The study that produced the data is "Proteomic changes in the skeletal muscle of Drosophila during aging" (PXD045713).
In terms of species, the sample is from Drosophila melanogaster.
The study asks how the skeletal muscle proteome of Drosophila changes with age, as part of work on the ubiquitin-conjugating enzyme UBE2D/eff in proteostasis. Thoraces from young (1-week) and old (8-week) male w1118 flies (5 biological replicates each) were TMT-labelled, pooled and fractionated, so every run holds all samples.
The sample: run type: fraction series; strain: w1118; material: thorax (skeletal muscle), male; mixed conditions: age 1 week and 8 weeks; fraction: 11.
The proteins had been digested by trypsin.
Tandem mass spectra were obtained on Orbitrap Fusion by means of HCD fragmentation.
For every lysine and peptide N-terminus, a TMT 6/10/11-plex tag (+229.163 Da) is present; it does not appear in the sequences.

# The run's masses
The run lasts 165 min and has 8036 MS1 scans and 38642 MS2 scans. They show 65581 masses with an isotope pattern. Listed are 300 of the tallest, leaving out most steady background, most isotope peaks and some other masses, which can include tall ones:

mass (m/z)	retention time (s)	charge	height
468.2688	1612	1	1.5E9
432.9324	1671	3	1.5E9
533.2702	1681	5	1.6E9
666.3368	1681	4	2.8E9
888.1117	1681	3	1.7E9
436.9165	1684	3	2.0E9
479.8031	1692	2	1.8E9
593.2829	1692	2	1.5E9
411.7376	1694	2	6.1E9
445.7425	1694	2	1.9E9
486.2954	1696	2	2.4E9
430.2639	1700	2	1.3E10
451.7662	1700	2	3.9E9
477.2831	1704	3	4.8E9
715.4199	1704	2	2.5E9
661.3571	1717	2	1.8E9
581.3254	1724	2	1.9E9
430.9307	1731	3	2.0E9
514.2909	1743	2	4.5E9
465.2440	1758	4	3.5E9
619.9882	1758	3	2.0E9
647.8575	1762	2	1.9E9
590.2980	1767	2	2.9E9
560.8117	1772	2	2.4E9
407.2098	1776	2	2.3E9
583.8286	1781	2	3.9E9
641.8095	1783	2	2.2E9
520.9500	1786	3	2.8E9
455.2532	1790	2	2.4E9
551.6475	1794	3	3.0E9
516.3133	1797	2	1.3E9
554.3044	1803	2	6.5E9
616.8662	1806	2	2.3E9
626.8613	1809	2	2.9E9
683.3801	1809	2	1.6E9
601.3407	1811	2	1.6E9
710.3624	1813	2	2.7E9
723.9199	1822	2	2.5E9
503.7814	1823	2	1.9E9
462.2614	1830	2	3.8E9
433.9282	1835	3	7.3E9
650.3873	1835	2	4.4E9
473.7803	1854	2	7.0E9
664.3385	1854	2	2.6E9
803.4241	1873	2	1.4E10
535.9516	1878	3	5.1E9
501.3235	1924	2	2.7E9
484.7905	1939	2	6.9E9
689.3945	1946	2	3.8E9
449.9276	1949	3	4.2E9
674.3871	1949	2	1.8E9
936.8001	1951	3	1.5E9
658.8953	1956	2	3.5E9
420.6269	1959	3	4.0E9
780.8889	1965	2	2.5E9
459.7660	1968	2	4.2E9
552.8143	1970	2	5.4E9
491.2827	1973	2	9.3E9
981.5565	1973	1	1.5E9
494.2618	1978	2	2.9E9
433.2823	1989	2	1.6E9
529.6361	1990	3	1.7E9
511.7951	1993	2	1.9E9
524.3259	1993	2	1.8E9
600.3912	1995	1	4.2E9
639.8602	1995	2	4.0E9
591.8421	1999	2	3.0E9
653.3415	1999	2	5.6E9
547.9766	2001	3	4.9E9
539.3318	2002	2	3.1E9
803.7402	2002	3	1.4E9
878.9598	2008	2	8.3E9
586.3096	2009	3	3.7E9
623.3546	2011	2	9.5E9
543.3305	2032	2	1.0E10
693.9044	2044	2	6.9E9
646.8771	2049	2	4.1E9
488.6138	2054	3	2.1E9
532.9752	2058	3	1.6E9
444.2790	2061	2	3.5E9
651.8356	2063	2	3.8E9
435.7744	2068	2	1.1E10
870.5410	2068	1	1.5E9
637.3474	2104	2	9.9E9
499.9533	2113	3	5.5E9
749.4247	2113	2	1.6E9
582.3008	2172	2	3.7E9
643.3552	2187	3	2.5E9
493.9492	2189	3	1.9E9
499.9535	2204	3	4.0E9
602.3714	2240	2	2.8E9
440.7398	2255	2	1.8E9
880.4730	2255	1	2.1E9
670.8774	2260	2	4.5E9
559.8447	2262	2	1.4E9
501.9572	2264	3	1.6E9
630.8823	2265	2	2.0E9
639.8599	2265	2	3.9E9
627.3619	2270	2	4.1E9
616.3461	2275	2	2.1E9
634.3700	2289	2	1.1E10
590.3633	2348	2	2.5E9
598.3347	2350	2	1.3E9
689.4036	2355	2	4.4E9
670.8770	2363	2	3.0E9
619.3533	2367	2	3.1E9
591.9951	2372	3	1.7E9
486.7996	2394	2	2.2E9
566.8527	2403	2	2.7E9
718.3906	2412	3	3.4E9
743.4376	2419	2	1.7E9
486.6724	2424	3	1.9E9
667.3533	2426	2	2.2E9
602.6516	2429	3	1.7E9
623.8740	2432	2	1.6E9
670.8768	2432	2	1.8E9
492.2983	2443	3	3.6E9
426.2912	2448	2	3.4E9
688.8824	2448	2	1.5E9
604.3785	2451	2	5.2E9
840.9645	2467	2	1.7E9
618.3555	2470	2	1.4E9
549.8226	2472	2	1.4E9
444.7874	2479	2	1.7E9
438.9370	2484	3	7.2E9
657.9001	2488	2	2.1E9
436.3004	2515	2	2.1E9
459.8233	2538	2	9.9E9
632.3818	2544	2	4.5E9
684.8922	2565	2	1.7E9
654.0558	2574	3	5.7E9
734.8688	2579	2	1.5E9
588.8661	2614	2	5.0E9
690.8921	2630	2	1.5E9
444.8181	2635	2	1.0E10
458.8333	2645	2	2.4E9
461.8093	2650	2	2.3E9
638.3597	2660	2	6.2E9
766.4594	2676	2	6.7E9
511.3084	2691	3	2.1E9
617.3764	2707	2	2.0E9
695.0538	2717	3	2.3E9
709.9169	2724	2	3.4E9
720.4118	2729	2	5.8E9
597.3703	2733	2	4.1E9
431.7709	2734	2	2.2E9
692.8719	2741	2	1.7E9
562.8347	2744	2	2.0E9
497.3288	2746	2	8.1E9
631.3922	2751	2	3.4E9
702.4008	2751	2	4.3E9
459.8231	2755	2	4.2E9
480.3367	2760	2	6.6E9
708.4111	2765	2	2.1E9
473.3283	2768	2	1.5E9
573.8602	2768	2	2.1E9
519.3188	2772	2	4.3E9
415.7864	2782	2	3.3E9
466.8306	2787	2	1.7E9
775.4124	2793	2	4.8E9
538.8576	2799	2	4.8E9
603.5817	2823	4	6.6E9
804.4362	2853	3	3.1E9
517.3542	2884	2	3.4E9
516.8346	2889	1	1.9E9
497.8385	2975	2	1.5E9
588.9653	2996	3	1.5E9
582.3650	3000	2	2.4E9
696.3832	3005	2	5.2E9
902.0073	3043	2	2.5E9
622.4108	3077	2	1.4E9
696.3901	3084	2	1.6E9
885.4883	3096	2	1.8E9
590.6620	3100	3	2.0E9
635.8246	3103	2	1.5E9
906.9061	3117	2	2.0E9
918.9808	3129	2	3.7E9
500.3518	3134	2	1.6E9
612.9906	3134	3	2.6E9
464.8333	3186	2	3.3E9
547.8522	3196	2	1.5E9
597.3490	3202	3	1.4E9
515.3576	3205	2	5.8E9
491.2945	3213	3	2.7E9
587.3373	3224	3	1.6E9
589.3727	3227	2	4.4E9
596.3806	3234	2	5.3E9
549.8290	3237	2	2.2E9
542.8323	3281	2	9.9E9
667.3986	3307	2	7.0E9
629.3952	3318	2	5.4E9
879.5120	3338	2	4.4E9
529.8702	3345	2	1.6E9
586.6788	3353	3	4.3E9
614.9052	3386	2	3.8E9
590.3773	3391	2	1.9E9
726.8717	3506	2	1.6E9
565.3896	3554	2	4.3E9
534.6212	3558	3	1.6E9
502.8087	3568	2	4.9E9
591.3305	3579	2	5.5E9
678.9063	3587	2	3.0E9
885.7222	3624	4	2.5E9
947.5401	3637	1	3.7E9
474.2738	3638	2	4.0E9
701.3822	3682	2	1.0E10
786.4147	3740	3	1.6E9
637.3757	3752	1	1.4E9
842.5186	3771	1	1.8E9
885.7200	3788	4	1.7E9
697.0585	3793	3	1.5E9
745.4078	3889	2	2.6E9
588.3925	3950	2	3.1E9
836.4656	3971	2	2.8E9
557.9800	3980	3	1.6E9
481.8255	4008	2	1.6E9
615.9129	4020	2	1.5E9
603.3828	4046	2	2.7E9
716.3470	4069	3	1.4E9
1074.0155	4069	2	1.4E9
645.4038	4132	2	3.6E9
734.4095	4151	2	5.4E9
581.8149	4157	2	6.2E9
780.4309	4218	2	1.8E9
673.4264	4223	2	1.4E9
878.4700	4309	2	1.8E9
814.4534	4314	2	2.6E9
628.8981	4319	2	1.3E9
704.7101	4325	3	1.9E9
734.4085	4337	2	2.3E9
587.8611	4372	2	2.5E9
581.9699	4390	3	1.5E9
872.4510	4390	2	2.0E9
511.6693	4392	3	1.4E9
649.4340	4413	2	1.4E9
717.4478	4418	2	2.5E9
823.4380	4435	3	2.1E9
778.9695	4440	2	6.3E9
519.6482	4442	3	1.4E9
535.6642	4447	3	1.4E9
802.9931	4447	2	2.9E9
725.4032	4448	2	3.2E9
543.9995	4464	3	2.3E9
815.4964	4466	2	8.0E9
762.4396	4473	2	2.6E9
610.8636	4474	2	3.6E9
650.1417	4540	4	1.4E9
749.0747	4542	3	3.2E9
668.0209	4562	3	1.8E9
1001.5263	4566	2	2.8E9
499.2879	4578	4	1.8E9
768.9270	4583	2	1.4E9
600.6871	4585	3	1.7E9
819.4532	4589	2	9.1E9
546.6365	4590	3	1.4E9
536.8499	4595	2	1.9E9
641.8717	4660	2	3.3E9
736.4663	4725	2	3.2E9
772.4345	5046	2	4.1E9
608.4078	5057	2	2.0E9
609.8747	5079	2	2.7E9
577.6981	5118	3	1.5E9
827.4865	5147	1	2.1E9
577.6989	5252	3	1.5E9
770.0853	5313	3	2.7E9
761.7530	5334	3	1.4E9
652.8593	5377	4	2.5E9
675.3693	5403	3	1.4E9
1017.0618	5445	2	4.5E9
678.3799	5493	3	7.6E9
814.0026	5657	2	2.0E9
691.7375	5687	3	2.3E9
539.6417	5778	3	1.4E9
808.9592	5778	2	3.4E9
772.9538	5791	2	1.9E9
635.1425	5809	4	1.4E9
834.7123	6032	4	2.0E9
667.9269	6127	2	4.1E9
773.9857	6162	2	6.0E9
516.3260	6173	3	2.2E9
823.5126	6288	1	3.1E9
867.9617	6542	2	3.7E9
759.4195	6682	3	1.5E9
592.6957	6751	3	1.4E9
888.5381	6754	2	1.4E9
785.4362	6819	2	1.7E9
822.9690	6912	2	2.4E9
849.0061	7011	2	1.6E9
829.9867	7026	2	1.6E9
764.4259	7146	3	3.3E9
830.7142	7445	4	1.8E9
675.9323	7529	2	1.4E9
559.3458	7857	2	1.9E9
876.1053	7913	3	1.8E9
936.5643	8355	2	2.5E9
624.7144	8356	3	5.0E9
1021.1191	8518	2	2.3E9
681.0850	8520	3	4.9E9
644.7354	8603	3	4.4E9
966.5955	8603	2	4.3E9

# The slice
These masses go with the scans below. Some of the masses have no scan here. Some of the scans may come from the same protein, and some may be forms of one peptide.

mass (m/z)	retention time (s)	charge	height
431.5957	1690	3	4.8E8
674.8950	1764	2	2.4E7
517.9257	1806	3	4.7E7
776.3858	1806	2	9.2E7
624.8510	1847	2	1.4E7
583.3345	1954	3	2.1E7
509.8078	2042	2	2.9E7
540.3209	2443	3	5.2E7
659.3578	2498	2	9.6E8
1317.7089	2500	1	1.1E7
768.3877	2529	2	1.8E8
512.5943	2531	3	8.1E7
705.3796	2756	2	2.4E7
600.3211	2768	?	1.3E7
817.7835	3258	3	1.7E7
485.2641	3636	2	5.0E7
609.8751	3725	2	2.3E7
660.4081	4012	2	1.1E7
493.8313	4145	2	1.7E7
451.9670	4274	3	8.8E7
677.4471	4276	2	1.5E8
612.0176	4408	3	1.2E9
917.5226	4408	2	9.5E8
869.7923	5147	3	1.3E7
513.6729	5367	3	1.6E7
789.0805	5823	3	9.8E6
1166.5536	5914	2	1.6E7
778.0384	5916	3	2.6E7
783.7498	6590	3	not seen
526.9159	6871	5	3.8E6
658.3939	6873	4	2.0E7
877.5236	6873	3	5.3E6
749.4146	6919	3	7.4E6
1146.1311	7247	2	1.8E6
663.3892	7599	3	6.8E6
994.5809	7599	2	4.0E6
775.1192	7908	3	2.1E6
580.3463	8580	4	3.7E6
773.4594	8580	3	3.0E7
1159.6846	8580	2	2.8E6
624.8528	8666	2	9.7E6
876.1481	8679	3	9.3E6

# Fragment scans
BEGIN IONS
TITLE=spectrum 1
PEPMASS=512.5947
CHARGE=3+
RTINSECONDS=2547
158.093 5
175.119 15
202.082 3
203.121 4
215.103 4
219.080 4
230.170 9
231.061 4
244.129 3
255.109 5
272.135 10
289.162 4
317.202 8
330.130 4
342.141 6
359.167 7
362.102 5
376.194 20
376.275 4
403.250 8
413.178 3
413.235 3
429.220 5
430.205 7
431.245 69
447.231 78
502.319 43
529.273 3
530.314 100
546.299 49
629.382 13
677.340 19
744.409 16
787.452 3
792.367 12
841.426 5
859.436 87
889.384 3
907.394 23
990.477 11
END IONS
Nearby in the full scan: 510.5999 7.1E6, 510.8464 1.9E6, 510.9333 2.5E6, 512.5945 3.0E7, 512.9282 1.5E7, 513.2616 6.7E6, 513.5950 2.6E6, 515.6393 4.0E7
Peptide call: SNVVDDMVASNR [very high]
From: Inositol-3-phosphate synthase (Inos, O97477)
Marked peaks: 158.093 y1-NH3; 175.119 y1; 202.082 int SN; 215.103 int VD; 230.170 tag ion; 231.061 int DD; 272.135 y2-NH3; 289.162 y2; 317.202 b1; 330.130 int VDD; 359.167 y3-NH3; 362.102 int DDM; 376.194 y3; 403.250 a2; 413.235 b2-H2O; 429.220 y4-H2O; 430.205 y4-NH3; 431.245 b2; 447.231 y4; 502.319 a3; 529.273 y5-NH3; 530.314 b3; 546.299 y5; 629.382 b4; 677.340 y6; 744.409 b5; 792.367 y7; 841.426 b6-H2O; 859.436 b6; 889.384 y8-H2O; 907.394 y8; 990.477 b7

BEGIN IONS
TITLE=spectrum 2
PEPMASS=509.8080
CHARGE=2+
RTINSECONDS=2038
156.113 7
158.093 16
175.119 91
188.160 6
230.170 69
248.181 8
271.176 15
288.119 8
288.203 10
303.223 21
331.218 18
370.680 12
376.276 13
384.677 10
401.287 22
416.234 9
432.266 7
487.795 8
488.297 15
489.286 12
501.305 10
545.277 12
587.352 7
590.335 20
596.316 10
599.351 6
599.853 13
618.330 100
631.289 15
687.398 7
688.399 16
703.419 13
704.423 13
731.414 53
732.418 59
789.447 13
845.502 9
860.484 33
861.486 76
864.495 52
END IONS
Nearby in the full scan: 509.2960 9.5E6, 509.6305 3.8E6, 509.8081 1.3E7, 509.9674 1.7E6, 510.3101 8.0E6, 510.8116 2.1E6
Peptide call: TTGELIR [very high]
From: Proline dehydrogenase 1, mitochondrial (slgA, Q04499)
Marked peaks: 158.093 y1-NH3; 175.119 y1; 230.170 tag ion; 271.176 y2-NH3; 288.119 int TGE; 288.203 y2; 303.223 a1; 331.218 b1; 401.287 y3; 432.266 b2; 489.286 b3; 587.352 y5; 590.335 a4; 618.330 b4; 688.399 y6; 703.419 a5; 731.414 b5

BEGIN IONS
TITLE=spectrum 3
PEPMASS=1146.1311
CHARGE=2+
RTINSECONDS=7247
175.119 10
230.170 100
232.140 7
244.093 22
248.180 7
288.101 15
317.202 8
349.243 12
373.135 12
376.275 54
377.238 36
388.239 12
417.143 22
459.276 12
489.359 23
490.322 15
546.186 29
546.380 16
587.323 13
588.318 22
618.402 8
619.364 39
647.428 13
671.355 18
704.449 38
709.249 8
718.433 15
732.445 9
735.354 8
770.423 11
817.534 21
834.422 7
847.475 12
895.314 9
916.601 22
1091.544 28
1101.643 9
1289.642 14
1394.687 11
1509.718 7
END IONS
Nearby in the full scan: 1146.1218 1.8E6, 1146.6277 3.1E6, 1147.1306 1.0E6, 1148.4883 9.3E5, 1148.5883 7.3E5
Peptide call: FIEVEEDVGALQNELK [very high]
From: RH03361p (TpnC4, Q8SZM6)
Marked peaks: 230.170 tag ion; 349.243 a1; 376.275 y1; 377.238 b1; 489.359 y2; 490.322 b2; 618.402 y3; 619.364 b3; 718.433 b4; 732.445 y4; 847.475 b5; 1091.544 b7; 1101.643 y8

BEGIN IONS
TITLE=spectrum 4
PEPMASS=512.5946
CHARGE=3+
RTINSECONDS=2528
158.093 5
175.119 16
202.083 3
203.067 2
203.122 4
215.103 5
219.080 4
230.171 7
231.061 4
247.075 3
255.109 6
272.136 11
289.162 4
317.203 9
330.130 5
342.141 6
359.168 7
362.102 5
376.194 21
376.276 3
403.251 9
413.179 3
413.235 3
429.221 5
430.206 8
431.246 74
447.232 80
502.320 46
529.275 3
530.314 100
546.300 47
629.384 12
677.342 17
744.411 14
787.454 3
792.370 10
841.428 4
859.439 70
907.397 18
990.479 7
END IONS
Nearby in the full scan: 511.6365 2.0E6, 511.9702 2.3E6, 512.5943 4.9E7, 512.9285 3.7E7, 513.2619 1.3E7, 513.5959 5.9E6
Same precursor as scan 1 and at about the same time. Shared peaks include that scan's y1, y2, y3, y4, y5, y6, y7 and y8.
Peptide call: SNVVDDMVASNR [very high]
From: Inositol-3-phosphate synthase (Inos, O97477)
Marked peaks: 158.093 y1-NH3; 175.119 y1; 202.083 int SN; 203.067 int DD-CO; 215.103 int VD; 219.080 int DM-CO; 230.171 tag ion; 231.061 int DD; 247.075 int DM; 272.136 y2-NH3; 289.162 y2; 317.203 b1; 330.130 int VDD; 359.168 y3-NH3; 362.102 int DDM; 376.194 y3; 403.251 a2; 413.235 b2-H2O; 429.221 y4-H2O; 430.206 y4-NH3; 431.246 b2; 447.232 y4; 502.320 a3; 529.275 y5-NH3; 530.314 b3; 546.300 y5; 629.384 b4; 677.342 y6; 744.411 b5; 792.370 y7; 841.428 b6-H2O; 859.439 b6; 907.397 y8; 990.479 b7

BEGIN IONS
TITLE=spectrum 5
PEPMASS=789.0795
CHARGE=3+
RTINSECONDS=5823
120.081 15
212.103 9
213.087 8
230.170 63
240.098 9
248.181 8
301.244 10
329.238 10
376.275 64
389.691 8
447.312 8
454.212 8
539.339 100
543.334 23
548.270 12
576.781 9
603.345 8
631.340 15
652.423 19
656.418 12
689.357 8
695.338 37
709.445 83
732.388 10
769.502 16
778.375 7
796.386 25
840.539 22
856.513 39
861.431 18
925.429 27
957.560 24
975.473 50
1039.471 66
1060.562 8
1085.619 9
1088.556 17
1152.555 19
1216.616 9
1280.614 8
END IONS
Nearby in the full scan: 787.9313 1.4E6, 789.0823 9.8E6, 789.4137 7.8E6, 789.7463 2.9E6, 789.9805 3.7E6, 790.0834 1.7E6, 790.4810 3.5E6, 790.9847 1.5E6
Peptide call: M[Oxidation]NGFTENIQQTFGIYK [very high]
From: Alpha-mannosidase (Q29QV3)
Marked peaks: 120.081 imm. F; 230.170 tag ion; 376.275 y1; 539.339 y2; 548.270 b3; 631.340 b4-CH4SO; 652.423 y3; 695.338 b4; 709.445 y4; 732.388 b5-CH4SO; 778.375 b5-H2O; 796.386 b5; 856.513 y5; 861.431 b6-CH4SO; 925.429 b6; 957.560 y6; 975.473 b7-CH4SO; 1039.471 b7; 1085.619 y7; 1088.556 b8-CH4SO; 1152.555 b8; 1216.616 b9-CH4SO; 1280.614 b9

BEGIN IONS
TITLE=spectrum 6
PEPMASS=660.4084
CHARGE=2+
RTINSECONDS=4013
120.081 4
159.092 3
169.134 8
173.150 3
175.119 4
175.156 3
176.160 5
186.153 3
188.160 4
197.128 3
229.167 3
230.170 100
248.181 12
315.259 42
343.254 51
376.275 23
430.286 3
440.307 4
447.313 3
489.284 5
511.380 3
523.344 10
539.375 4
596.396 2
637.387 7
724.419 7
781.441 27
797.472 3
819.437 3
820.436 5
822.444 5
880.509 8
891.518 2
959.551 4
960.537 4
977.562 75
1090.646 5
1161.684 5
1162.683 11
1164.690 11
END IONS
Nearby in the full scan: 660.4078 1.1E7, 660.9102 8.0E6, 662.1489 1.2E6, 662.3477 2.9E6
Peptide call: LPVGSNFK [very high]
From: Zinc finger CCHC domain-containing protein 8 homolog (CG4622, Q2PE14)
Marked peaks: 120.081 imm. F; 169.134 int PV-CO; 197.128 int PV; 230.170 tag ion; 315.259 a1; 343.254 b1; 376.275 y1; 440.307 b2; 489.284 y7++; 511.380 a3; 523.344 y2; 539.375 b3; 596.396 b4; 637.387 y3; 724.419 y4; 781.441 y5; 797.472 b6; 880.509 y6; 959.551 y7-H2O; 960.537 y7-NH3; 977.562 y7

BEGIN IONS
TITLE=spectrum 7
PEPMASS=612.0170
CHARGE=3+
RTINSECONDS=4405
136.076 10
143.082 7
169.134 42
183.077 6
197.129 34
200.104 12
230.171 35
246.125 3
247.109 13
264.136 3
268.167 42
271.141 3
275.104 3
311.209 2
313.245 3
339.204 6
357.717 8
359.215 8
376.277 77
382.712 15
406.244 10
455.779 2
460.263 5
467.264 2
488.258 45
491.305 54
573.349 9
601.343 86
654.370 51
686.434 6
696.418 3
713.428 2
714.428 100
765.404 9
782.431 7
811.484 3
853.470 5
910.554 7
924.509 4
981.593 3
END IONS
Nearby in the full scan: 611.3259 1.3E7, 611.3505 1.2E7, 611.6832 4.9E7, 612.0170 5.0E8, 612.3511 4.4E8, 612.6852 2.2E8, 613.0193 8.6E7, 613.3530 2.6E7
Peptide call: EEIIPVAAQYDK [very high]
From: Medium-chain specific acyl-CoA dehydrogenase, mitochondrial (Mcad, Q9VSA3)
Marked peaks: 136.076 imm. Y; 143.082 int AA; 169.134 int PV-CO; 197.129 int PV; 200.104 int AQ; 230.171 tag ion; 268.167 int PVA; 271.141 int AAQ; 339.204 int PVAA; 359.215 b1; 376.277 y1; 382.712 y4-H2O++; 460.263 a2; 467.264 int PVAAQ; 488.258 b2; 491.305 y2; 573.349 a3; 601.343 b3; 654.370 y3; 686.434 a4; 696.418 b4-H2O; 714.428 b4; 765.404 y4-NH3; 782.431 y4; 811.484 b5; 853.470 y5; 910.554 b6; 924.509 y6; 981.593 b7

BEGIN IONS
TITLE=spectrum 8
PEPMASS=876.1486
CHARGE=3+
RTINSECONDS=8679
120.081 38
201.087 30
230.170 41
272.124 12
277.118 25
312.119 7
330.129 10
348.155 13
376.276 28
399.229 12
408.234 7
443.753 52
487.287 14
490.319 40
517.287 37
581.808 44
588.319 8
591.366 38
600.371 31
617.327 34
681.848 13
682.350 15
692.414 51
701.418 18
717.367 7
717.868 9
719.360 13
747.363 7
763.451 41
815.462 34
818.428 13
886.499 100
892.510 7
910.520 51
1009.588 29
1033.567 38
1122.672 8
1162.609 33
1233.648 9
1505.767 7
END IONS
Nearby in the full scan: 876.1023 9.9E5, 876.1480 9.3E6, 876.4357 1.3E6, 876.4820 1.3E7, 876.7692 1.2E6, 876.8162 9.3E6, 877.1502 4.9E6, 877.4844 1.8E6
Peptide call: AWITNAFEAEAAIVFATTNK [very high]
From: Short-chain specific acyl-CoA dehydrogenase, mitochondrial (Arc42, Q9VDT1)
Marked peaks: 120.081 imm. F; 201.087 int EA; 230.170 tag ion; 272.124 int AEA; 277.118 int FE; 312.119 int EAE-H2O; 330.129 int EAE; 348.155 int AFE; 376.276 y1; 487.287 b2; 490.319 y2; 591.366 y3; 600.371 b3; 692.414 y4; 701.418 b4; 763.451 y5; 815.462 b5; 886.499 b6; 892.510 y6-H2O; 910.520 y6; 1009.588 y7; 1033.567 b7; 1122.672 y8; 1162.609 b8; 1233.648 b9
Apparently also in the isolation window: SAAEMVLADDNFSSIVSAVEEGR, 3+, precursor 876.10. Ions: 588.319 b4; 719.360 b5; 747.363 y7; 818.428 b6

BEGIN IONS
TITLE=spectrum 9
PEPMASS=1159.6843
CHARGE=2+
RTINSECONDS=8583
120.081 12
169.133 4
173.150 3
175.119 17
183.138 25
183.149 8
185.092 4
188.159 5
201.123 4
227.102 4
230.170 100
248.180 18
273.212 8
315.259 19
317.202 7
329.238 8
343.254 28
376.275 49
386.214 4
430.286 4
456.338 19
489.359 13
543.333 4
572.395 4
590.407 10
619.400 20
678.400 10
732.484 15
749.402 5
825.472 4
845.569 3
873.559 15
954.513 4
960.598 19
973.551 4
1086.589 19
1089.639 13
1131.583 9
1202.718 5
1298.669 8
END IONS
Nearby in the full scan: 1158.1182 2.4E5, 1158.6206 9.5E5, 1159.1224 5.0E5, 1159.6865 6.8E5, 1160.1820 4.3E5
Peptide call: LLYLLDEINEPSVTLK [very high]
From: Cytochrome c oxidase subunit 2 (mt:CoII, P00408)
Marked peaks: 185.092 int PS; 201.123 int VT; 227.102 int EP; 230.170 tag ion; 315.259 a1; 343.254 b1; 376.275 y1; 456.338 b2; 489.359 y2; 572.395 y3-H2O; 590.407 y3; 619.400 b3; 732.484 b4; 845.569 b5; 873.559 y6; 960.598 b6; 1089.639 b7; 1202.718 b8

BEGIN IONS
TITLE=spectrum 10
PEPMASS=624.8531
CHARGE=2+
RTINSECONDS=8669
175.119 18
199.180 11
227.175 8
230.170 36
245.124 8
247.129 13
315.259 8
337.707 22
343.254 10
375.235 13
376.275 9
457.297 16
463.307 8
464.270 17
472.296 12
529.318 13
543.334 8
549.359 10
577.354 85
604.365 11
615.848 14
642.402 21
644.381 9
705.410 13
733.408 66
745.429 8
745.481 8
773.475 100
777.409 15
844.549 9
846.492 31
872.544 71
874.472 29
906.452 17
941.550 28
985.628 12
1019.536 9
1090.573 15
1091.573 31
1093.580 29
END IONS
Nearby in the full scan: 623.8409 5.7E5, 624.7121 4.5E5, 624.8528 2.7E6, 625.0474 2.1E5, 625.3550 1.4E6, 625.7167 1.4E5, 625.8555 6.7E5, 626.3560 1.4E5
Peptide call: LEATTELSR [very high]
From: RH49505p (CG9471, Q8SWZ8)
Marked peaks: 175.119 y1; 230.170 tag ion; 245.124 y2-NH3; 315.259 a1; 343.254 b1; 375.235 y3; 472.296 b2; 543.334 b3; 615.848 parent-H2O++; 644.381 b4; 745.429 b5; 777.409 y7; 874.472 b6; 906.452 y8
Apparently also in the isolation window: AVEILADIIQNSK, 3+, precursor 624.71. Ions: 376.275 y1; 463.307 y2; 529.318 b3; 577.354 y3; 642.402 b4; 705.410 y4; 941.550 b7

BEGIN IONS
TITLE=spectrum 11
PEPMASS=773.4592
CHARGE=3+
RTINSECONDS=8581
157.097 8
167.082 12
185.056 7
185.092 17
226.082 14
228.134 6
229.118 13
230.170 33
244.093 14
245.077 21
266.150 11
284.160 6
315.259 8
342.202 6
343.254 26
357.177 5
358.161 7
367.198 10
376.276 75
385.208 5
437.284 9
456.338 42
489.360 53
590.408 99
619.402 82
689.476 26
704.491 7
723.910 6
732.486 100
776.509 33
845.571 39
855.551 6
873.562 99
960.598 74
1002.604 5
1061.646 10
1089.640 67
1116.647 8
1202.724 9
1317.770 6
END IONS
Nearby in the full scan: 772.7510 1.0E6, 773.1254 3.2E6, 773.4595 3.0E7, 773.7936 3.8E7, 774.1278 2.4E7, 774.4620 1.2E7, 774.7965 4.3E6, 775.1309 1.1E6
Same neutral mass as scan 9, at another charge and at about the same time. The peaks in common include that scan's b5, b6, b7, b8, y1, y2, y3 and y6.
Peptide call: LLYLLDEINEPSVTLK [very high]
From: Cytochrome c oxidase subunit 2 (mt:CoII, P00408)
Marked peaks: 157.097 int PS-CO; 167.082 int PS-H2O; 185.092 int PS; 226.082 int NE-H2O; 228.134 int IN; 229.118 int LD; 230.170 tag ion; 244.093 int NE; 245.077 int DE; 266.150 int PSV-H2O; 284.160 int PSV; 315.259 a1; 342.202 int LLD; 343.254 b1; 357.177 int EIN; 358.161 int LDE; 376.276 y1; 385.208 int PSVT; 437.284 y6++; 456.338 b2; 489.360 y2; 590.408 y3; 619.402 b3; 689.476 y4; 704.491 a4; 732.486 b4; 776.509 y5; 845.571 b5; 855.551 y6-H2O; 873.562 y6; 960.598 b6; 1002.604 y7; 1061.646 a7; 1089.640 b7; 1116.647 y8; 1202.724 b8

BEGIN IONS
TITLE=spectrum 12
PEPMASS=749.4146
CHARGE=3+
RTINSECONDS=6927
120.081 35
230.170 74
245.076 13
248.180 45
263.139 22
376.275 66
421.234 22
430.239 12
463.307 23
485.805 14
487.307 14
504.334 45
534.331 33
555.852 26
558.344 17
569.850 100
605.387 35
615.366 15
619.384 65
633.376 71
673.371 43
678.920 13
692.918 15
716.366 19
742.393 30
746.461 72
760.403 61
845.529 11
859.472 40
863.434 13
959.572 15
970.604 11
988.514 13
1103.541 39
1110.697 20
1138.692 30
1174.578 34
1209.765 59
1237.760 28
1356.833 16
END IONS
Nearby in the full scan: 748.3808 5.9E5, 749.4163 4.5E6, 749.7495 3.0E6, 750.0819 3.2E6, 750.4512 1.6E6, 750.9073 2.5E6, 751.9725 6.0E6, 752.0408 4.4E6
Peptide call: QSLDSVEDALNVIEQK [very high]
From: Large subunit GTPase 1 homolog (Ns3, Q9W590)
Marked peaks: 230.170 tag ion; 245.076 int ED; 376.275 y1; 487.307 y2-NH3; 504.334 y2; 558.344 b3; 615.366 y3-H2O; 633.376 y3; 673.371 b4; 742.393 b5-H2O; 746.461 y4; 760.403 b5; 845.529 y5; 859.472 b6; 959.572 y6; 988.514 b7; 1103.541 b8; 1174.578 b9

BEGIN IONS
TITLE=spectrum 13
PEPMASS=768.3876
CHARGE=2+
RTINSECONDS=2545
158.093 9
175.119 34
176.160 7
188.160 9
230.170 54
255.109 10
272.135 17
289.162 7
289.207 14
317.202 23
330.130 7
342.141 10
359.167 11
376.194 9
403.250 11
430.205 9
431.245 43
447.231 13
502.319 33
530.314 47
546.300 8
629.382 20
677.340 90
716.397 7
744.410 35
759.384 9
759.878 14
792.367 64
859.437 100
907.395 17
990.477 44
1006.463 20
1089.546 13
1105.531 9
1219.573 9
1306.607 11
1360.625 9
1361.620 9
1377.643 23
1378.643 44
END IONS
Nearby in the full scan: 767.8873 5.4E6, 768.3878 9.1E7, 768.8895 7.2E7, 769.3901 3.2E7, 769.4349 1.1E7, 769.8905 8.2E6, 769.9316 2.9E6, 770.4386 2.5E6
Same neutral mass as scan 4, at another charge and at about the same time. The peaks in common include that scan's y1, y2, y3, y4, y5, y6, y7 and y8.
Peptide call: SNVVDDMVASNR [very high]
From: Inositol-3-phosphate synthase (Inos, O97477)
Marked peaks: 158.093 y1-NH3; 175.119 y1; 230.170 tag ion; 272.135 y2-NH3; 289.162 y2; 289.207 a1; 317.202 b1; 330.130 int VDD; 359.167 y3-NH3; 376.194 y3; 403.250 a2; 430.205 y4-NH3; 431.245 b2; 447.231 y4; 502.319 a3; 530.314 b3; 546.300 y5; 629.382 b4; 677.340 y6; 744.410 b5; 759.384 parent-H2O++; 759.878 parent-NH3++; 792.367 y7; 859.437 b6; 907.395 y8; 990.477 b7; 1006.463 y9; 1089.546 b8; 1105.531 y10; 1219.573 y11

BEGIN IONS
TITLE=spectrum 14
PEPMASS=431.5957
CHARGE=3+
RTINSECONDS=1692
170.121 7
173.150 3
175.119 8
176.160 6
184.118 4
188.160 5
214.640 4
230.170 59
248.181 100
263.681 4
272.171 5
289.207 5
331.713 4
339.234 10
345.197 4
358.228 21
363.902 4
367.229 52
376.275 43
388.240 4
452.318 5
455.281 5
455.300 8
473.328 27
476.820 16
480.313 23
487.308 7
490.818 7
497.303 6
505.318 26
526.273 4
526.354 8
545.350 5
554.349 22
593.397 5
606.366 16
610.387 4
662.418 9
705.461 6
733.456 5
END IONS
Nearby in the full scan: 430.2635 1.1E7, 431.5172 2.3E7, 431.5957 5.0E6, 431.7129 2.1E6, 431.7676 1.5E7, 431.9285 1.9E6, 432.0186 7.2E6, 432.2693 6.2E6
Peptide call: QPVHEPK [low]
From: Transcription factor BTF3 (uncNacbeta, Q9VPR2), if the peptide is right
Marked peaks: 230.170 tag ion; 358.228 b1; 376.275 y1; 455.281 b2; 473.328 y2; 526.354 a3; 554.349 b3

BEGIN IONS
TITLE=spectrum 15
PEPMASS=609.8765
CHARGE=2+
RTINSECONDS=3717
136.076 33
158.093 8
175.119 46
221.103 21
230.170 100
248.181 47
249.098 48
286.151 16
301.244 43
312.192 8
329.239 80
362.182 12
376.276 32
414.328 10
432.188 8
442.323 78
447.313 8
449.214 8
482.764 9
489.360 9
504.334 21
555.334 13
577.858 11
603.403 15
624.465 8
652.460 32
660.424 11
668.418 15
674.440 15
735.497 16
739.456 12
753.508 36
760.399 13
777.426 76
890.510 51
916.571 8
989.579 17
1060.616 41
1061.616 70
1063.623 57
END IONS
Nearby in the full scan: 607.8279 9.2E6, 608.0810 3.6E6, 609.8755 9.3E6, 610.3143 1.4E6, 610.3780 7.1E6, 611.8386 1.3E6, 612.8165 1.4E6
Peptide call: VLPLTYQR [very high]
From: GH15894p (cg2736, Q9W0X1)
Marked peaks: 136.076 imm. Y; 158.093 y1-NH3; 175.119 y1; 230.170 tag ion; 286.151 y2-NH3; 301.244 a1; 312.192 int PLT; 329.239 b1; 414.328 a2; 442.323 b2; 449.214 y3-NH3; 624.465 a4; 652.460 b4; 735.497 b5-H2O; 753.508 b5; 760.399 y6-NH3; 777.426 y6; 890.510 y7; 916.571 b6
Apparently also in the isolation window: EPVIAEATQGVGAK, 3+, precursor 610.02. Ions: 376.276 y1; 447.313 y2; 504.334 y3; 555.334 b3; 603.403 y4; 660.424 y5; 668.418 b4; 739.456 b5

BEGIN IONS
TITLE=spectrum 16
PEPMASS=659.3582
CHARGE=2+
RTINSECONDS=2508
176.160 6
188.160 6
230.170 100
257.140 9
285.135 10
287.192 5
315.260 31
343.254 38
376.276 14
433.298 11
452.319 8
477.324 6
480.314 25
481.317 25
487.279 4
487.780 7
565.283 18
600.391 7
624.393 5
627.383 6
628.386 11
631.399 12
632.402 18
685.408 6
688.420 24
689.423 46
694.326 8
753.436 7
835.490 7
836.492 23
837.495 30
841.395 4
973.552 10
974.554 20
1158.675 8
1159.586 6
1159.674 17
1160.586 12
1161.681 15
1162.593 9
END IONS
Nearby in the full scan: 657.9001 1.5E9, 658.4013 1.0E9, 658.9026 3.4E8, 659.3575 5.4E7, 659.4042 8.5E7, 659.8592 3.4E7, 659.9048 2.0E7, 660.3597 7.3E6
Peptide call: GYDEFTK [high]
From: Thioredoxin domain-containing protein 17 (cl, Q9VMQ9)
Marked peaks: 230.170 tag ion; 287.192 b1; 376.276 y1; 477.324 y2; 565.283 b3; 624.393 y3; 694.326 b4; 753.436 y4; 841.395 b5
Apparently also in the isolation window: IHFGPTGK, 2+, precursor 657.90. Ions: 433.298 y2; 480.314 b2; 627.383 b3; 631.399 y4; 688.420 y5; 835.490 y6

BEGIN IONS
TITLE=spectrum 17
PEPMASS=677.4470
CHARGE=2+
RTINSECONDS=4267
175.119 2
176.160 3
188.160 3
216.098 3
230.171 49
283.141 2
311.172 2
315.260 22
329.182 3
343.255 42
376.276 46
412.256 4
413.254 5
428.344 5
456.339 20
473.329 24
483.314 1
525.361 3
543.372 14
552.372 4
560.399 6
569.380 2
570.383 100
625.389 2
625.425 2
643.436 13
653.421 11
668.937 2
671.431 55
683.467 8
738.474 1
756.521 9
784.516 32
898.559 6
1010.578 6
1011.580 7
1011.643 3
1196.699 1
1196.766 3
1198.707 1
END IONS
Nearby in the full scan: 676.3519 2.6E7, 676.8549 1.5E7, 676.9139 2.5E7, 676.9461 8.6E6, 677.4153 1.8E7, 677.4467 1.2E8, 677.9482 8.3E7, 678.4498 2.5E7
Peptide call: LISQIPPK [very high]
From: Proline dehydrogenase 1, mitochondrial (slgA, Q04499)
Marked peaks: 216.098 int SQ; 230.171 tag ion; 311.172 int ISQ-H2O; 315.260 a1; 329.182 int ISQ; 343.255 b1; 376.276 y1; 428.344 a2; 456.339 b2; 473.329 y2; 525.361 b3-H2O; 543.372 b3; 552.372 y3-H2O; 570.383 y3; 643.436 a4; 653.421 b4-H2O; 668.937 parent-NH3++; 671.431 b4; 683.467 y4; 756.521 a5; 784.516 b5; 898.559 y6; 1011.643 y7

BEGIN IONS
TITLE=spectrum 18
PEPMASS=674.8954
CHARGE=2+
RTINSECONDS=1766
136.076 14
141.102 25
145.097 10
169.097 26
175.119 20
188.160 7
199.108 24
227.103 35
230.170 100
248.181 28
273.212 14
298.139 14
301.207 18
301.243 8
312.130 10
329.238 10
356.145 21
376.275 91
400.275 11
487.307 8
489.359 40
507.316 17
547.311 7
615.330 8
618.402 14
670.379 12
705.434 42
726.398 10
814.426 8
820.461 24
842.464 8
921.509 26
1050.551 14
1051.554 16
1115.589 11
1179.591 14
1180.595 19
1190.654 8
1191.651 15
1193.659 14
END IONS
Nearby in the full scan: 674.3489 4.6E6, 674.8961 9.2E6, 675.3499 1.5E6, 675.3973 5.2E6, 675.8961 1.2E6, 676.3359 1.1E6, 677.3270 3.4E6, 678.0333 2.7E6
Peptide call: AATAGATAEK [low]
From: Uncharacterized protein, isoform A (Glug, Q9VHI9), if the peptide is right
Marked peaks: 230.170 tag ion; 273.212 a1; 301.207 b1; 376.275 y1; 487.307 y2-H2O

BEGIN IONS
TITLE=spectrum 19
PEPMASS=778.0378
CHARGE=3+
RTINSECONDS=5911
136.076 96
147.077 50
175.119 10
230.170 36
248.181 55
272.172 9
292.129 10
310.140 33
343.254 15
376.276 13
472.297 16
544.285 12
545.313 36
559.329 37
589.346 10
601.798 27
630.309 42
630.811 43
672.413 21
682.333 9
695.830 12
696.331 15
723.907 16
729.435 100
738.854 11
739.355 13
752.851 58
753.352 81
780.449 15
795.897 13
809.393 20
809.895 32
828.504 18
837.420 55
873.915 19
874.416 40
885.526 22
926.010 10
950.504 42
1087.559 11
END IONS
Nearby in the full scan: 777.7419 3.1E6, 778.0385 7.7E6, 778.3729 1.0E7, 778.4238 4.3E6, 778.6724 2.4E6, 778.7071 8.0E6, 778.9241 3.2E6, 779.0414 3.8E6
Peptide call: LSDYEIHDGMNLELYYQ [very high]
From: Ubiquitin-like protein 5 (ubl, Q9V998)
Marked peaks: 136.076 imm. Y; 147.077 y1; 230.170 tag ion; 292.129 y2-H2O; 310.140 y2; 343.254 b1; 544.285 b7++; 545.313 b3; 601.798 b8++; 630.309 b9++; 630.811 b9++ 13C; 695.830 b10++; 696.331 b10++ 13C; 752.851 b11++; 753.352 b11++ 13C; 809.393 b12++; 809.895 b12++ 13C; 837.420 b5; 873.915 b13++; 874.416 b13++ 13C; 950.504 b6; 1087.559 b7

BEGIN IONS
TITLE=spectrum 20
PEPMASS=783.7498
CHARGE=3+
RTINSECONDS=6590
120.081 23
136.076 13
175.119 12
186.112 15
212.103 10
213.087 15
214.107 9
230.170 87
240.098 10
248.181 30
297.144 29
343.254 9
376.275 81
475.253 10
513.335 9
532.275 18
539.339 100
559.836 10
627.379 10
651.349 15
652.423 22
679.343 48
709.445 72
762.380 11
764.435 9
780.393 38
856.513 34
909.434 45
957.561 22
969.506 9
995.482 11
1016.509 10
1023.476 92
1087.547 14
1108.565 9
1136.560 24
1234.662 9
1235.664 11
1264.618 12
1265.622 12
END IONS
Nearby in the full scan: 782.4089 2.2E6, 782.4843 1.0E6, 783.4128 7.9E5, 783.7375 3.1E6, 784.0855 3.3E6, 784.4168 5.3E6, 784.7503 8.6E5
Relative to scan 5, the neutral mass is about 15.99 Da lighter. The peaks in common include that scan's y1, y2, y3, y4, y5 and y6. Moved by the same mass: scan 5's b3 to 532.275, b4 to 679.343, b5 to 780.393, b6 to 909.434, b7 to 1023.476.
Peptide call: MNGFTENIQQTFGIYK [very high]
From: Alpha-mannosidase (Q29QV3)
Marked peaks: 120.081 imm. F; 136.076 imm. Y; 230.170 tag ion; 376.275 y1; 475.253 b2; 532.275 b3; 539.339 y2; 651.349 a4; 652.423 y3; 679.343 b4; 709.445 y4; 762.380 b5-H2O; 780.393 b5; 856.513 y5; 909.434 b6; 957.561 y6; 995.482 a7; 1023.476 b7; 1108.565 a8; 1136.560 b8; 1264.618 b9; 1265.622 b9 13C

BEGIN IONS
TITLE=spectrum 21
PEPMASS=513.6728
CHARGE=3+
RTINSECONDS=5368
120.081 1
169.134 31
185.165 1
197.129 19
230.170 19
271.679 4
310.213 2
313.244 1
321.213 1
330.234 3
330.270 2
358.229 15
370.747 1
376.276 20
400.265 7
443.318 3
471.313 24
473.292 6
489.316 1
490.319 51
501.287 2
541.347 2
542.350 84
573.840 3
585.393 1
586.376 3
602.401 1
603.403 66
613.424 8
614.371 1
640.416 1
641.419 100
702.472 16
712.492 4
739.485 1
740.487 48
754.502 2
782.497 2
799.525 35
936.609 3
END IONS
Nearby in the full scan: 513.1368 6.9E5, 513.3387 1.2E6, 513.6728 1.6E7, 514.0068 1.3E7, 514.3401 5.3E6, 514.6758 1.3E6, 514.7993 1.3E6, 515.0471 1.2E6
Peptide call: QLAVVPVLNK [very high]
From: Translation factor waclaw, mitochondrial (waw, Q9VRH6)
Marked peaks: 169.134 int VP-CO; 197.129 int VP; 230.170 tag ion; 310.213 int PVL; 330.234 a1; 358.229 b1; 376.276 y1; 400.265 y5++; 443.318 a2; 471.313 b2; 473.292 y2-NH3; 490.319 y2; 542.350 b3; 585.393 y3-H2O; 586.376 y3-NH3; 603.403 y3; 613.424 a4; 641.419 b4; 702.472 y4; 712.492 a5; 740.487 b5; 782.497 y5-NH3; 799.525 y5; 936.609 b7

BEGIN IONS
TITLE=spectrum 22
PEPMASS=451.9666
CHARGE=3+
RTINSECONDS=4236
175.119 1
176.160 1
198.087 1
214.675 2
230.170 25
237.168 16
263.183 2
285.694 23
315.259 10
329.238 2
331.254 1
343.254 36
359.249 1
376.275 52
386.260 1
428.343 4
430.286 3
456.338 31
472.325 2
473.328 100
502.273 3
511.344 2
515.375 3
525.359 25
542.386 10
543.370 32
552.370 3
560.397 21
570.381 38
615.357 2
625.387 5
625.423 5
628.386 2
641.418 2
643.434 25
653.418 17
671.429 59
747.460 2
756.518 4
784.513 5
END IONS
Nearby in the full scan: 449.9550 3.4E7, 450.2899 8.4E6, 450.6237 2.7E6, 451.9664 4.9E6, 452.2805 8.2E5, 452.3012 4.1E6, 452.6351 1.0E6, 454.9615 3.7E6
Same neutral mass as scan 17, at another charge. Recurring here: that scan's b1, b2, b3, b4, b5, y1, y2 and y3.
Peptide call: LISQIPPK [very high]
From: Proline dehydrogenase 1, mitochondrial (slgA, Q04499)
Marked peaks: 230.170 tag ion; 237.168 y2++; 285.694 y3++; 315.259 a1; 343.254 b1; 359.249 y1-NH3; 376.275 y1; 428.343 a2; 456.338 b2; 473.328 y2; 515.375 a3; 525.359 b3-H2O; 543.370 b3; 552.370 y3-H2O; 570.381 y3; 643.434 a4; 653.418 b4-H2O; 671.429 b4; 756.518 a5; 784.513 b5

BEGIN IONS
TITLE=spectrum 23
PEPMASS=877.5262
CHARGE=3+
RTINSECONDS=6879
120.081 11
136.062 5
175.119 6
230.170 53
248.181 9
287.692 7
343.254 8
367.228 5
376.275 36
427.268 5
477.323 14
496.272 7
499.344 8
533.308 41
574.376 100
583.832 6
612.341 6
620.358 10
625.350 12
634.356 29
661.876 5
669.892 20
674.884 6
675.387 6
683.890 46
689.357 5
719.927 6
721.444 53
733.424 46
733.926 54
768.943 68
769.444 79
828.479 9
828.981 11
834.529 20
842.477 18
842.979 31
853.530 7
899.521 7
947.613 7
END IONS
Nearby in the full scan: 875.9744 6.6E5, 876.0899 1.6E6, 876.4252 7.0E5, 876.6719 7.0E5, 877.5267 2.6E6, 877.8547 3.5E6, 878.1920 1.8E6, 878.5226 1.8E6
Peptide call: HEKPDTTVVAFLIFPTK [very high]
From: Glycogen [starch] synthase (Glys, Q9VFC8)
Marked peaks: 120.081 imm. F; 230.170 tag ion; 287.692 y3++; 367.228 b1; 376.275 y1; 427.268 b3++; 477.323 y2; 496.272 b2; 533.308 b5++; 574.376 y3; 583.832 b6++; 625.350 b7-H2O++; 634.356 b7++; 674.884 b8-H2O++; 675.387 b8-H2O++ 13C; 683.890 b8++; 721.444 y4; 733.424 b9++; 733.926 b9++ 13C; 768.943 b10++; 769.444 b10++ 13C; 834.529 y5; 842.477 b11++; 842.979 b11++ 13C; 853.530 b3; 947.613 y6

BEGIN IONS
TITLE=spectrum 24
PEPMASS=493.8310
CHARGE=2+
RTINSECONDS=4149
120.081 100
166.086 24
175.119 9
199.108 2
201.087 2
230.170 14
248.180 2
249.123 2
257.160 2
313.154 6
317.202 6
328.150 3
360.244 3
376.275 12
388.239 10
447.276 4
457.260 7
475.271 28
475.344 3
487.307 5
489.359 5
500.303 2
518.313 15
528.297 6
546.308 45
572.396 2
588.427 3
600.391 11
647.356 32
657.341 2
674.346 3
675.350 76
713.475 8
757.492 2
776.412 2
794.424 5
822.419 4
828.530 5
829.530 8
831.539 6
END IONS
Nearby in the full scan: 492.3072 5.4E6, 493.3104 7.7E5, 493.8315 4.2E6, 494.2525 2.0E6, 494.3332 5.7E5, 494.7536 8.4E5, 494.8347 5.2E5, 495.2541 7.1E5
Peptide call: GISLLVR [high]
From: Serine/threonine-protein phosphatase 4 regulatory subunit 3 (flfl, Q9VFS5)
Marked peaks: 175.119 y1; 230.170 tag ion; 257.160 y2-NH3; 487.307 b3; 572.396 a4; 600.391 b4; 713.475 b5

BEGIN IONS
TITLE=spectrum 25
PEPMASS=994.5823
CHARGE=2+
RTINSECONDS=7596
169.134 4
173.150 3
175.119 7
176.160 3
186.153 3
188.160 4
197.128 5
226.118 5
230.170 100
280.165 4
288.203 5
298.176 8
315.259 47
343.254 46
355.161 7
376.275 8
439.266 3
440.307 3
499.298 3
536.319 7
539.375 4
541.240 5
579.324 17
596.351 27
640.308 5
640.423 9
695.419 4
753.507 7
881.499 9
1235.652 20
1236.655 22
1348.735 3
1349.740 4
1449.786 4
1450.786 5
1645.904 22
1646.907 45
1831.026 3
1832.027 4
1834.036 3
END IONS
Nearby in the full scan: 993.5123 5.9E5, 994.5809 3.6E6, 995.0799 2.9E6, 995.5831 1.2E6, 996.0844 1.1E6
Peptide call: IPVTLPQEWVPPNLR [very high]
From: Dynamin associated protein 160, isoform D (Dap160, M9ND00)
Marked peaks: 169.134 int PV-CO; 175.119 y1; 197.128 int PV; 226.118 int PQ; 230.170 tag ion; 280.165 int PVT-H2O; 288.203 y2; 298.176 int PVT; 315.259 a1; 343.254 b1; 355.161 int PQE; 440.307 b2; 499.298 y4; 539.375 b3; 541.240 int PQEW; 579.324 y5-NH3; 596.351 y5; 640.308 int PQEWV; 640.423 b4; 695.419 y6; 753.507 b5; 881.499 y7; 1235.652 y10; 1236.655 y10 13C; 1348.735 y11; 1349.740 y11 13C; 1449.786 y12; 1450.786 y12 13C; 1645.904 y14

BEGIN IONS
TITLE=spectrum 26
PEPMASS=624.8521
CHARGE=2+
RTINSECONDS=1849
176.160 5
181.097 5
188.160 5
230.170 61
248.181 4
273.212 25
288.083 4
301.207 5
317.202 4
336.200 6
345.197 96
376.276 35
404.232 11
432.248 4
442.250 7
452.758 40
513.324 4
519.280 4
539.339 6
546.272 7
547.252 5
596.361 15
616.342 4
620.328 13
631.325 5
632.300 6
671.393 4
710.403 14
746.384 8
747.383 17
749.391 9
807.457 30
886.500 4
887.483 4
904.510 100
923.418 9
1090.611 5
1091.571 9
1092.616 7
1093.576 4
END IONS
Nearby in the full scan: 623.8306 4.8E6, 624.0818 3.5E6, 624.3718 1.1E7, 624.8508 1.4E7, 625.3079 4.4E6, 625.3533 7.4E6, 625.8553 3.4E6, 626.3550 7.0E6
Peptide call: DPPNGYK [very high]
From: UDP-glucuronosyltransferase (Ugt36E1, Q9VJ45)
Marked peaks: 230.170 tag ion; 317.202 a1; 345.197 b1; 376.276 y1; 404.232 y5++; 442.250 b2; 452.758 y6++; 539.339 y2; 596.361 y3; 616.342 parent-NH3++; 710.403 y4; 807.457 y5; 887.483 y6-NH3; 904.510 y6

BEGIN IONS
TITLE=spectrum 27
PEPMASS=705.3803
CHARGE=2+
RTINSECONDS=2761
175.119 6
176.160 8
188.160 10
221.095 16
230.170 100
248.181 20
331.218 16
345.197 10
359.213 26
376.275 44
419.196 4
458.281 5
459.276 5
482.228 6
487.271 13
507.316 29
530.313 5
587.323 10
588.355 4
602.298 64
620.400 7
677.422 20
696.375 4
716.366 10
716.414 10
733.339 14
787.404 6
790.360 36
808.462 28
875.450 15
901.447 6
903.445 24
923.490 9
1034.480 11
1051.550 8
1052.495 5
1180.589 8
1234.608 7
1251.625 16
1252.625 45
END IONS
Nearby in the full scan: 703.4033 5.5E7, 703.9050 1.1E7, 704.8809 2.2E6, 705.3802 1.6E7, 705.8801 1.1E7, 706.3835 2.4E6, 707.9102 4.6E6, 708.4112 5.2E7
Peptide call: EQDMGIMK [very high]
From: Aminomethyltransferase (Gcst, Q5BII9)
Marked peaks: 230.170 tag ion; 331.218 a1; 359.213 b1; 376.275 y1; 459.276 a2; 487.271 b2; 507.316 y2; 602.298 b3; 620.400 y3; 677.422 y4; 696.375 parent-H2O++; 733.339 b4; 790.360 b5; 808.462 y5; 875.450 a6; 903.445 b6; 923.490 y6; 1034.480 b7; 1051.550 y7

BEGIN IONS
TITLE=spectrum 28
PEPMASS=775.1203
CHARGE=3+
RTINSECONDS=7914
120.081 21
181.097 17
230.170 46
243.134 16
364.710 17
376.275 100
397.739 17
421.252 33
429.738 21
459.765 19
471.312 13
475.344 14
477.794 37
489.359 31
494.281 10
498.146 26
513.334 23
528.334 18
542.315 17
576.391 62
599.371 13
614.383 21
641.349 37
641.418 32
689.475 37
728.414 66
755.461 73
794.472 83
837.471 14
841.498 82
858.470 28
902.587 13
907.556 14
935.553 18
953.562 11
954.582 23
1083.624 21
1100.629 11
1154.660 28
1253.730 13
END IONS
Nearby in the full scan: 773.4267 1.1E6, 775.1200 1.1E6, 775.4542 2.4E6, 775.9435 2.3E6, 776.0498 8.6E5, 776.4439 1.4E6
Peptide call: QIQELIEAVVLPM[Oxidation]THK [very high]
From: 26S proteasome regulatory complex subunit p50 (Rpt5, Q9V3V6)
Marked peaks: 230.170 tag ion; 376.275 y1; 397.739 y5-CH4SO++; 429.738 y5++; 471.312 b2; 513.334 y2; 599.371 b3; 614.383 y3; 728.414 b4; 794.472 y5-CH4SO; 841.498 b5; 858.470 y5; 907.556 y6-CH4SO; 954.582 b6; 1083.624 b7; 1154.660 b8; 1253.730 b9

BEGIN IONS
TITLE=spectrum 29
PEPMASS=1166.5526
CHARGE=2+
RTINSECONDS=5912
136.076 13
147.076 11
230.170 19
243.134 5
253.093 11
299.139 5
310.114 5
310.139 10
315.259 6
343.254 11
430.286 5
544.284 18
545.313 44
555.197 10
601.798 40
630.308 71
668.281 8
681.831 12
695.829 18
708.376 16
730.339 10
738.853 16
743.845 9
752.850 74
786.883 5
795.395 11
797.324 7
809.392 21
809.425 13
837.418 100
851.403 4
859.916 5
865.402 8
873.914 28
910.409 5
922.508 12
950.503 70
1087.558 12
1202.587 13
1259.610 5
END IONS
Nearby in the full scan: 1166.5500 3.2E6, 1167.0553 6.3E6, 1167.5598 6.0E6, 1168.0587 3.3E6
The same neutral mass as scan 19, in a different charge state and at about the same time. Recurring here: scan 19's b8++, b9++, b10++, b11++, b12++, b13++, y1 and y2.
Peptide call: LSDYEIHDGMNLELYYQ [very high]
From: Ubiquitin-like protein 5 (ubl, Q9V998)
Marked peaks: 136.076 imm. Y; 147.076 y1; 230.170 tag ion; 243.134 int EI; 253.093 int HD; 310.114 int HDG; 310.139 y2; 315.259 a1; 343.254 b1; 430.286 b2; 545.313 b3; 601.798 b8++; 630.308 b9++; 695.829 b10++; 708.376 b4; 743.845 b11-H2O++; 752.850 b11++; 809.392 b12++; 809.425 a5; 837.418 b5; 865.402 b13-NH3++; 873.914 b13++; 922.508 a6; 950.503 b6; 1087.558 b7; 1202.587 b8; 1259.610 b9

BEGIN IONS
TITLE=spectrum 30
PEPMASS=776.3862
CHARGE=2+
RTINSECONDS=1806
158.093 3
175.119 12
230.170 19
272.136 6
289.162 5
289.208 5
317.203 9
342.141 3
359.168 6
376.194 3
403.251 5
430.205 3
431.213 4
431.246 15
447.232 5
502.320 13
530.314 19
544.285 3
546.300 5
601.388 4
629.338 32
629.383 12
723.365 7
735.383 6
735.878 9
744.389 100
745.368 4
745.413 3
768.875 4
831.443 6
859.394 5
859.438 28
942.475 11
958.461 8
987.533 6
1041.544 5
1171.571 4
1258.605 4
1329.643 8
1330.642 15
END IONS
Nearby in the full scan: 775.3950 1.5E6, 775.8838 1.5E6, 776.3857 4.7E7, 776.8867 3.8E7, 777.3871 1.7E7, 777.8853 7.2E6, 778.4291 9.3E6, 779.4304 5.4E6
Compared with scan 1, this peptide measures about 16.00 Da heavier. Shared peaks include scan 1's b3, b4, b6, y1, y2, y3, y4 and y5.
Peptide call: SNVVDDM[Oxidation]VASNR [very high]
From: Inositol-3-phosphate synthase (Inos, O97477)
Marked peaks: 158.093 y1-NH3; 175.119 y1; 230.170 tag ion; 272.136 y2-NH3; 289.162 y2; 289.208 a1; 317.203 b1; 359.168 y3-NH3; 376.194 y3; 403.251 a2; 430.205 y4-NH3; 431.246 b2; 447.232 y4; 502.320 a3; 530.314 b3; 546.300 y5; 601.388 a4; 629.338 y6-CH4SO; 629.383 b4; 744.389 parent-CH4SO++; 831.443 a6; 859.394 y8-CH4SO; 859.438 b6; 942.475 b7-CH4SO; 958.461 y9-CH4SO; 1041.544 b8-CH4SO; 1171.571 y11-CH4SO

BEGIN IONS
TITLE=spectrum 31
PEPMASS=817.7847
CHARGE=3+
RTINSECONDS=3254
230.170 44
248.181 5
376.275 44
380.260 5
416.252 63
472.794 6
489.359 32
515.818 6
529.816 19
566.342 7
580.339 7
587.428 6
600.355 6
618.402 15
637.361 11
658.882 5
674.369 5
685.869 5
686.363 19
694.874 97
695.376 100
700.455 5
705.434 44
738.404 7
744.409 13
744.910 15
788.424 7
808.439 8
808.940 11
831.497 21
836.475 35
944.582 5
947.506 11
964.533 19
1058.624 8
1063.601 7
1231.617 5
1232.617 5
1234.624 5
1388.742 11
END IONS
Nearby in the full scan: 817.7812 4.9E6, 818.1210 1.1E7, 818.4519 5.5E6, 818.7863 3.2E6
Peptide call: KEDINTNDVQMSELK [very high]
From: Dynamin associated protein 160, isoform D (Dap160, M9ND00)
Marked peaks: 230.170 tag ion; 376.275 y1; 416.252 b3++; 472.794 b4++; 489.359 y2; 529.816 b5++; 580.339 b6++; 587.428 b1; 618.402 y3; 637.361 b7++; 685.869 b8-H2O++; 686.363 b8-NH3++; 694.874 b8++; 695.376 b8++ 13C; 705.434 y4; 744.409 b9++; 744.910 b9++ 13C; 808.439 b10++; 808.940 b10++ 13C; 831.497 b3; 836.475 y5; 944.582 b4; 947.506 y6-NH3; 964.533 y6; 1058.624 b5; 1063.601 y7; 1388.742 b8

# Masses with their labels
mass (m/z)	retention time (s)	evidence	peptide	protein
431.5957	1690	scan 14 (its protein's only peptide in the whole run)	QPVHEPK (uncertain)	uncNacbeta, if the peptide is right (rests on one peptide)
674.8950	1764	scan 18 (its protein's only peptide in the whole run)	AATAGATAEK (uncertain)	Glug, if the peptide is right (rests on one peptide)
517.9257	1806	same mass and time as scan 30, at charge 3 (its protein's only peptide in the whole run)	SNVVDDM[Oxidation]VASNR	Inos (rests on one peptide)
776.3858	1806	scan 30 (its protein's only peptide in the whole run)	SNVVDDM[Oxidation]VASNR	Inos (rests on one peptide)
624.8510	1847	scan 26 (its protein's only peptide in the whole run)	DPPNGYK	Ugt36E1 (rests on one peptide)
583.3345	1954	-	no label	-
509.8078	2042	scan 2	TTGELIR	slgA
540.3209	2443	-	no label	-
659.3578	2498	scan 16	GYDEFTK	Thioredoxin domain-containing protein 17 (Q9VMQ9)
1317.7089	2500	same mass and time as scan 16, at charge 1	GYDEFTK	Thioredoxin domain-containing protein 17 (Q9VMQ9)
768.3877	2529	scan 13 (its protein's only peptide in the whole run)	SNVVDDMVASNR	Inos (rests on one peptide)
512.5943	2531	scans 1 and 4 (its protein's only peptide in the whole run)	SNVVDDMVASNR	Inos (rests on one peptide)
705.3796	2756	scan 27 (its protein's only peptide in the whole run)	EQDMGIMK	Gcst (rests on one peptide)
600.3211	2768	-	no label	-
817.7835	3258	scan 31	KEDINTNDVQMSELK	Dap160
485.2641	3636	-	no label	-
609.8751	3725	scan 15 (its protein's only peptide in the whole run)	VLPLTYQR	GH15894p (Q9W0X1) (rests on one peptide)
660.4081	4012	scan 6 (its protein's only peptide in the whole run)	LPVGSNFK	CG4622 (rests on one peptide)
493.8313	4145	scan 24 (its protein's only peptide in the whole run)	GISLLVR	flfl (rests on one peptide)
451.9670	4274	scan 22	LISQIPPK	slgA
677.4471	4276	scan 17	LISQIPPK	slgA
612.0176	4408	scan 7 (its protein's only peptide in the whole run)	EEIIPVAAQYDK	Mcad (rests on one peptide)
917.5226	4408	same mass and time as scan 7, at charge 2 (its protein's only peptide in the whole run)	EEIIPVAAQYDK	Mcad (rests on one peptide)
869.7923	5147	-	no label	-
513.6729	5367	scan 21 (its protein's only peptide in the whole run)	QLAVVPVLNK	waw (rests on one peptide)
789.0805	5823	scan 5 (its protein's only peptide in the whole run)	M[Oxidation]NGFTENIQQTFGIYK	Alpha-mannosidase (Q29QV3) (rests on one peptide)
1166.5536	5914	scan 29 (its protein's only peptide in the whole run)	LSDYEIHDGMNLELYYQ	ubl (rests on one peptide)
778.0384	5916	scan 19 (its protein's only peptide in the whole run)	LSDYEIHDGMNLELYYQ	ubl (rests on one peptide)
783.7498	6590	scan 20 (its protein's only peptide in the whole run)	MNGFTENIQQTFGIYK	Alpha-mannosidase (Q29QV3) (rests on one peptide)
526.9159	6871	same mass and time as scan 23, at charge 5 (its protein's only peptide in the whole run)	HEKPDTTVVAFLIFPTK	Glys (rests on one peptide)
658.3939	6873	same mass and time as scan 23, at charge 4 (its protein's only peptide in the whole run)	HEKPDTTVVAFLIFPTK	Glys (rests on one peptide)
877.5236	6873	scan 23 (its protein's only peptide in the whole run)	HEKPDTTVVAFLIFPTK	Glys (rests on one peptide)
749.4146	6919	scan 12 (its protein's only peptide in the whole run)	QSLDSVEDALNVIEQK	Ns3 (rests on one peptide)
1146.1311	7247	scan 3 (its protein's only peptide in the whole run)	FIEVEEDVGALQNELK	TpnC4 (rests on one peptide)
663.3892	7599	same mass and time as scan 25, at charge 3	IPVTLPQEWVPPNLR	Dap160
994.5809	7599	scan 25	IPVTLPQEWVPPNLR	Dap160
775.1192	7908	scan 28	QIQELIEAVVLPM[Oxidation]THK	Rpt5
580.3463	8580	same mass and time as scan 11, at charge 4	LLYLLDEINEPSVTLK	mt:CoII
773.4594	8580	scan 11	LLYLLDEINEPSVTLK	mt:CoII
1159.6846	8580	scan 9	LLYLLDEINEPSVTLK	mt:CoII
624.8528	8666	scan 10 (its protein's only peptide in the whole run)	LEATTELSR	RH49505p (Q8SWZ8) (rests on one peptide)
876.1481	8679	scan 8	AWITNAFEAEAAIVFATTNK	Arc42

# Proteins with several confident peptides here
- Scans 2, 17 and 22: 2 peptides of Proline dehydrogenase 1, mitochondrial (slgA, Q04499). These scans cover residues 129-135 and 412-419 of its 681 residues.
- Scans 25 and 31: 2 peptides of Dynamin associated protein 160, isoform D (Dap160, M9ND00). These scans cover residues 265-279 and 573-587 of its 1190 residues.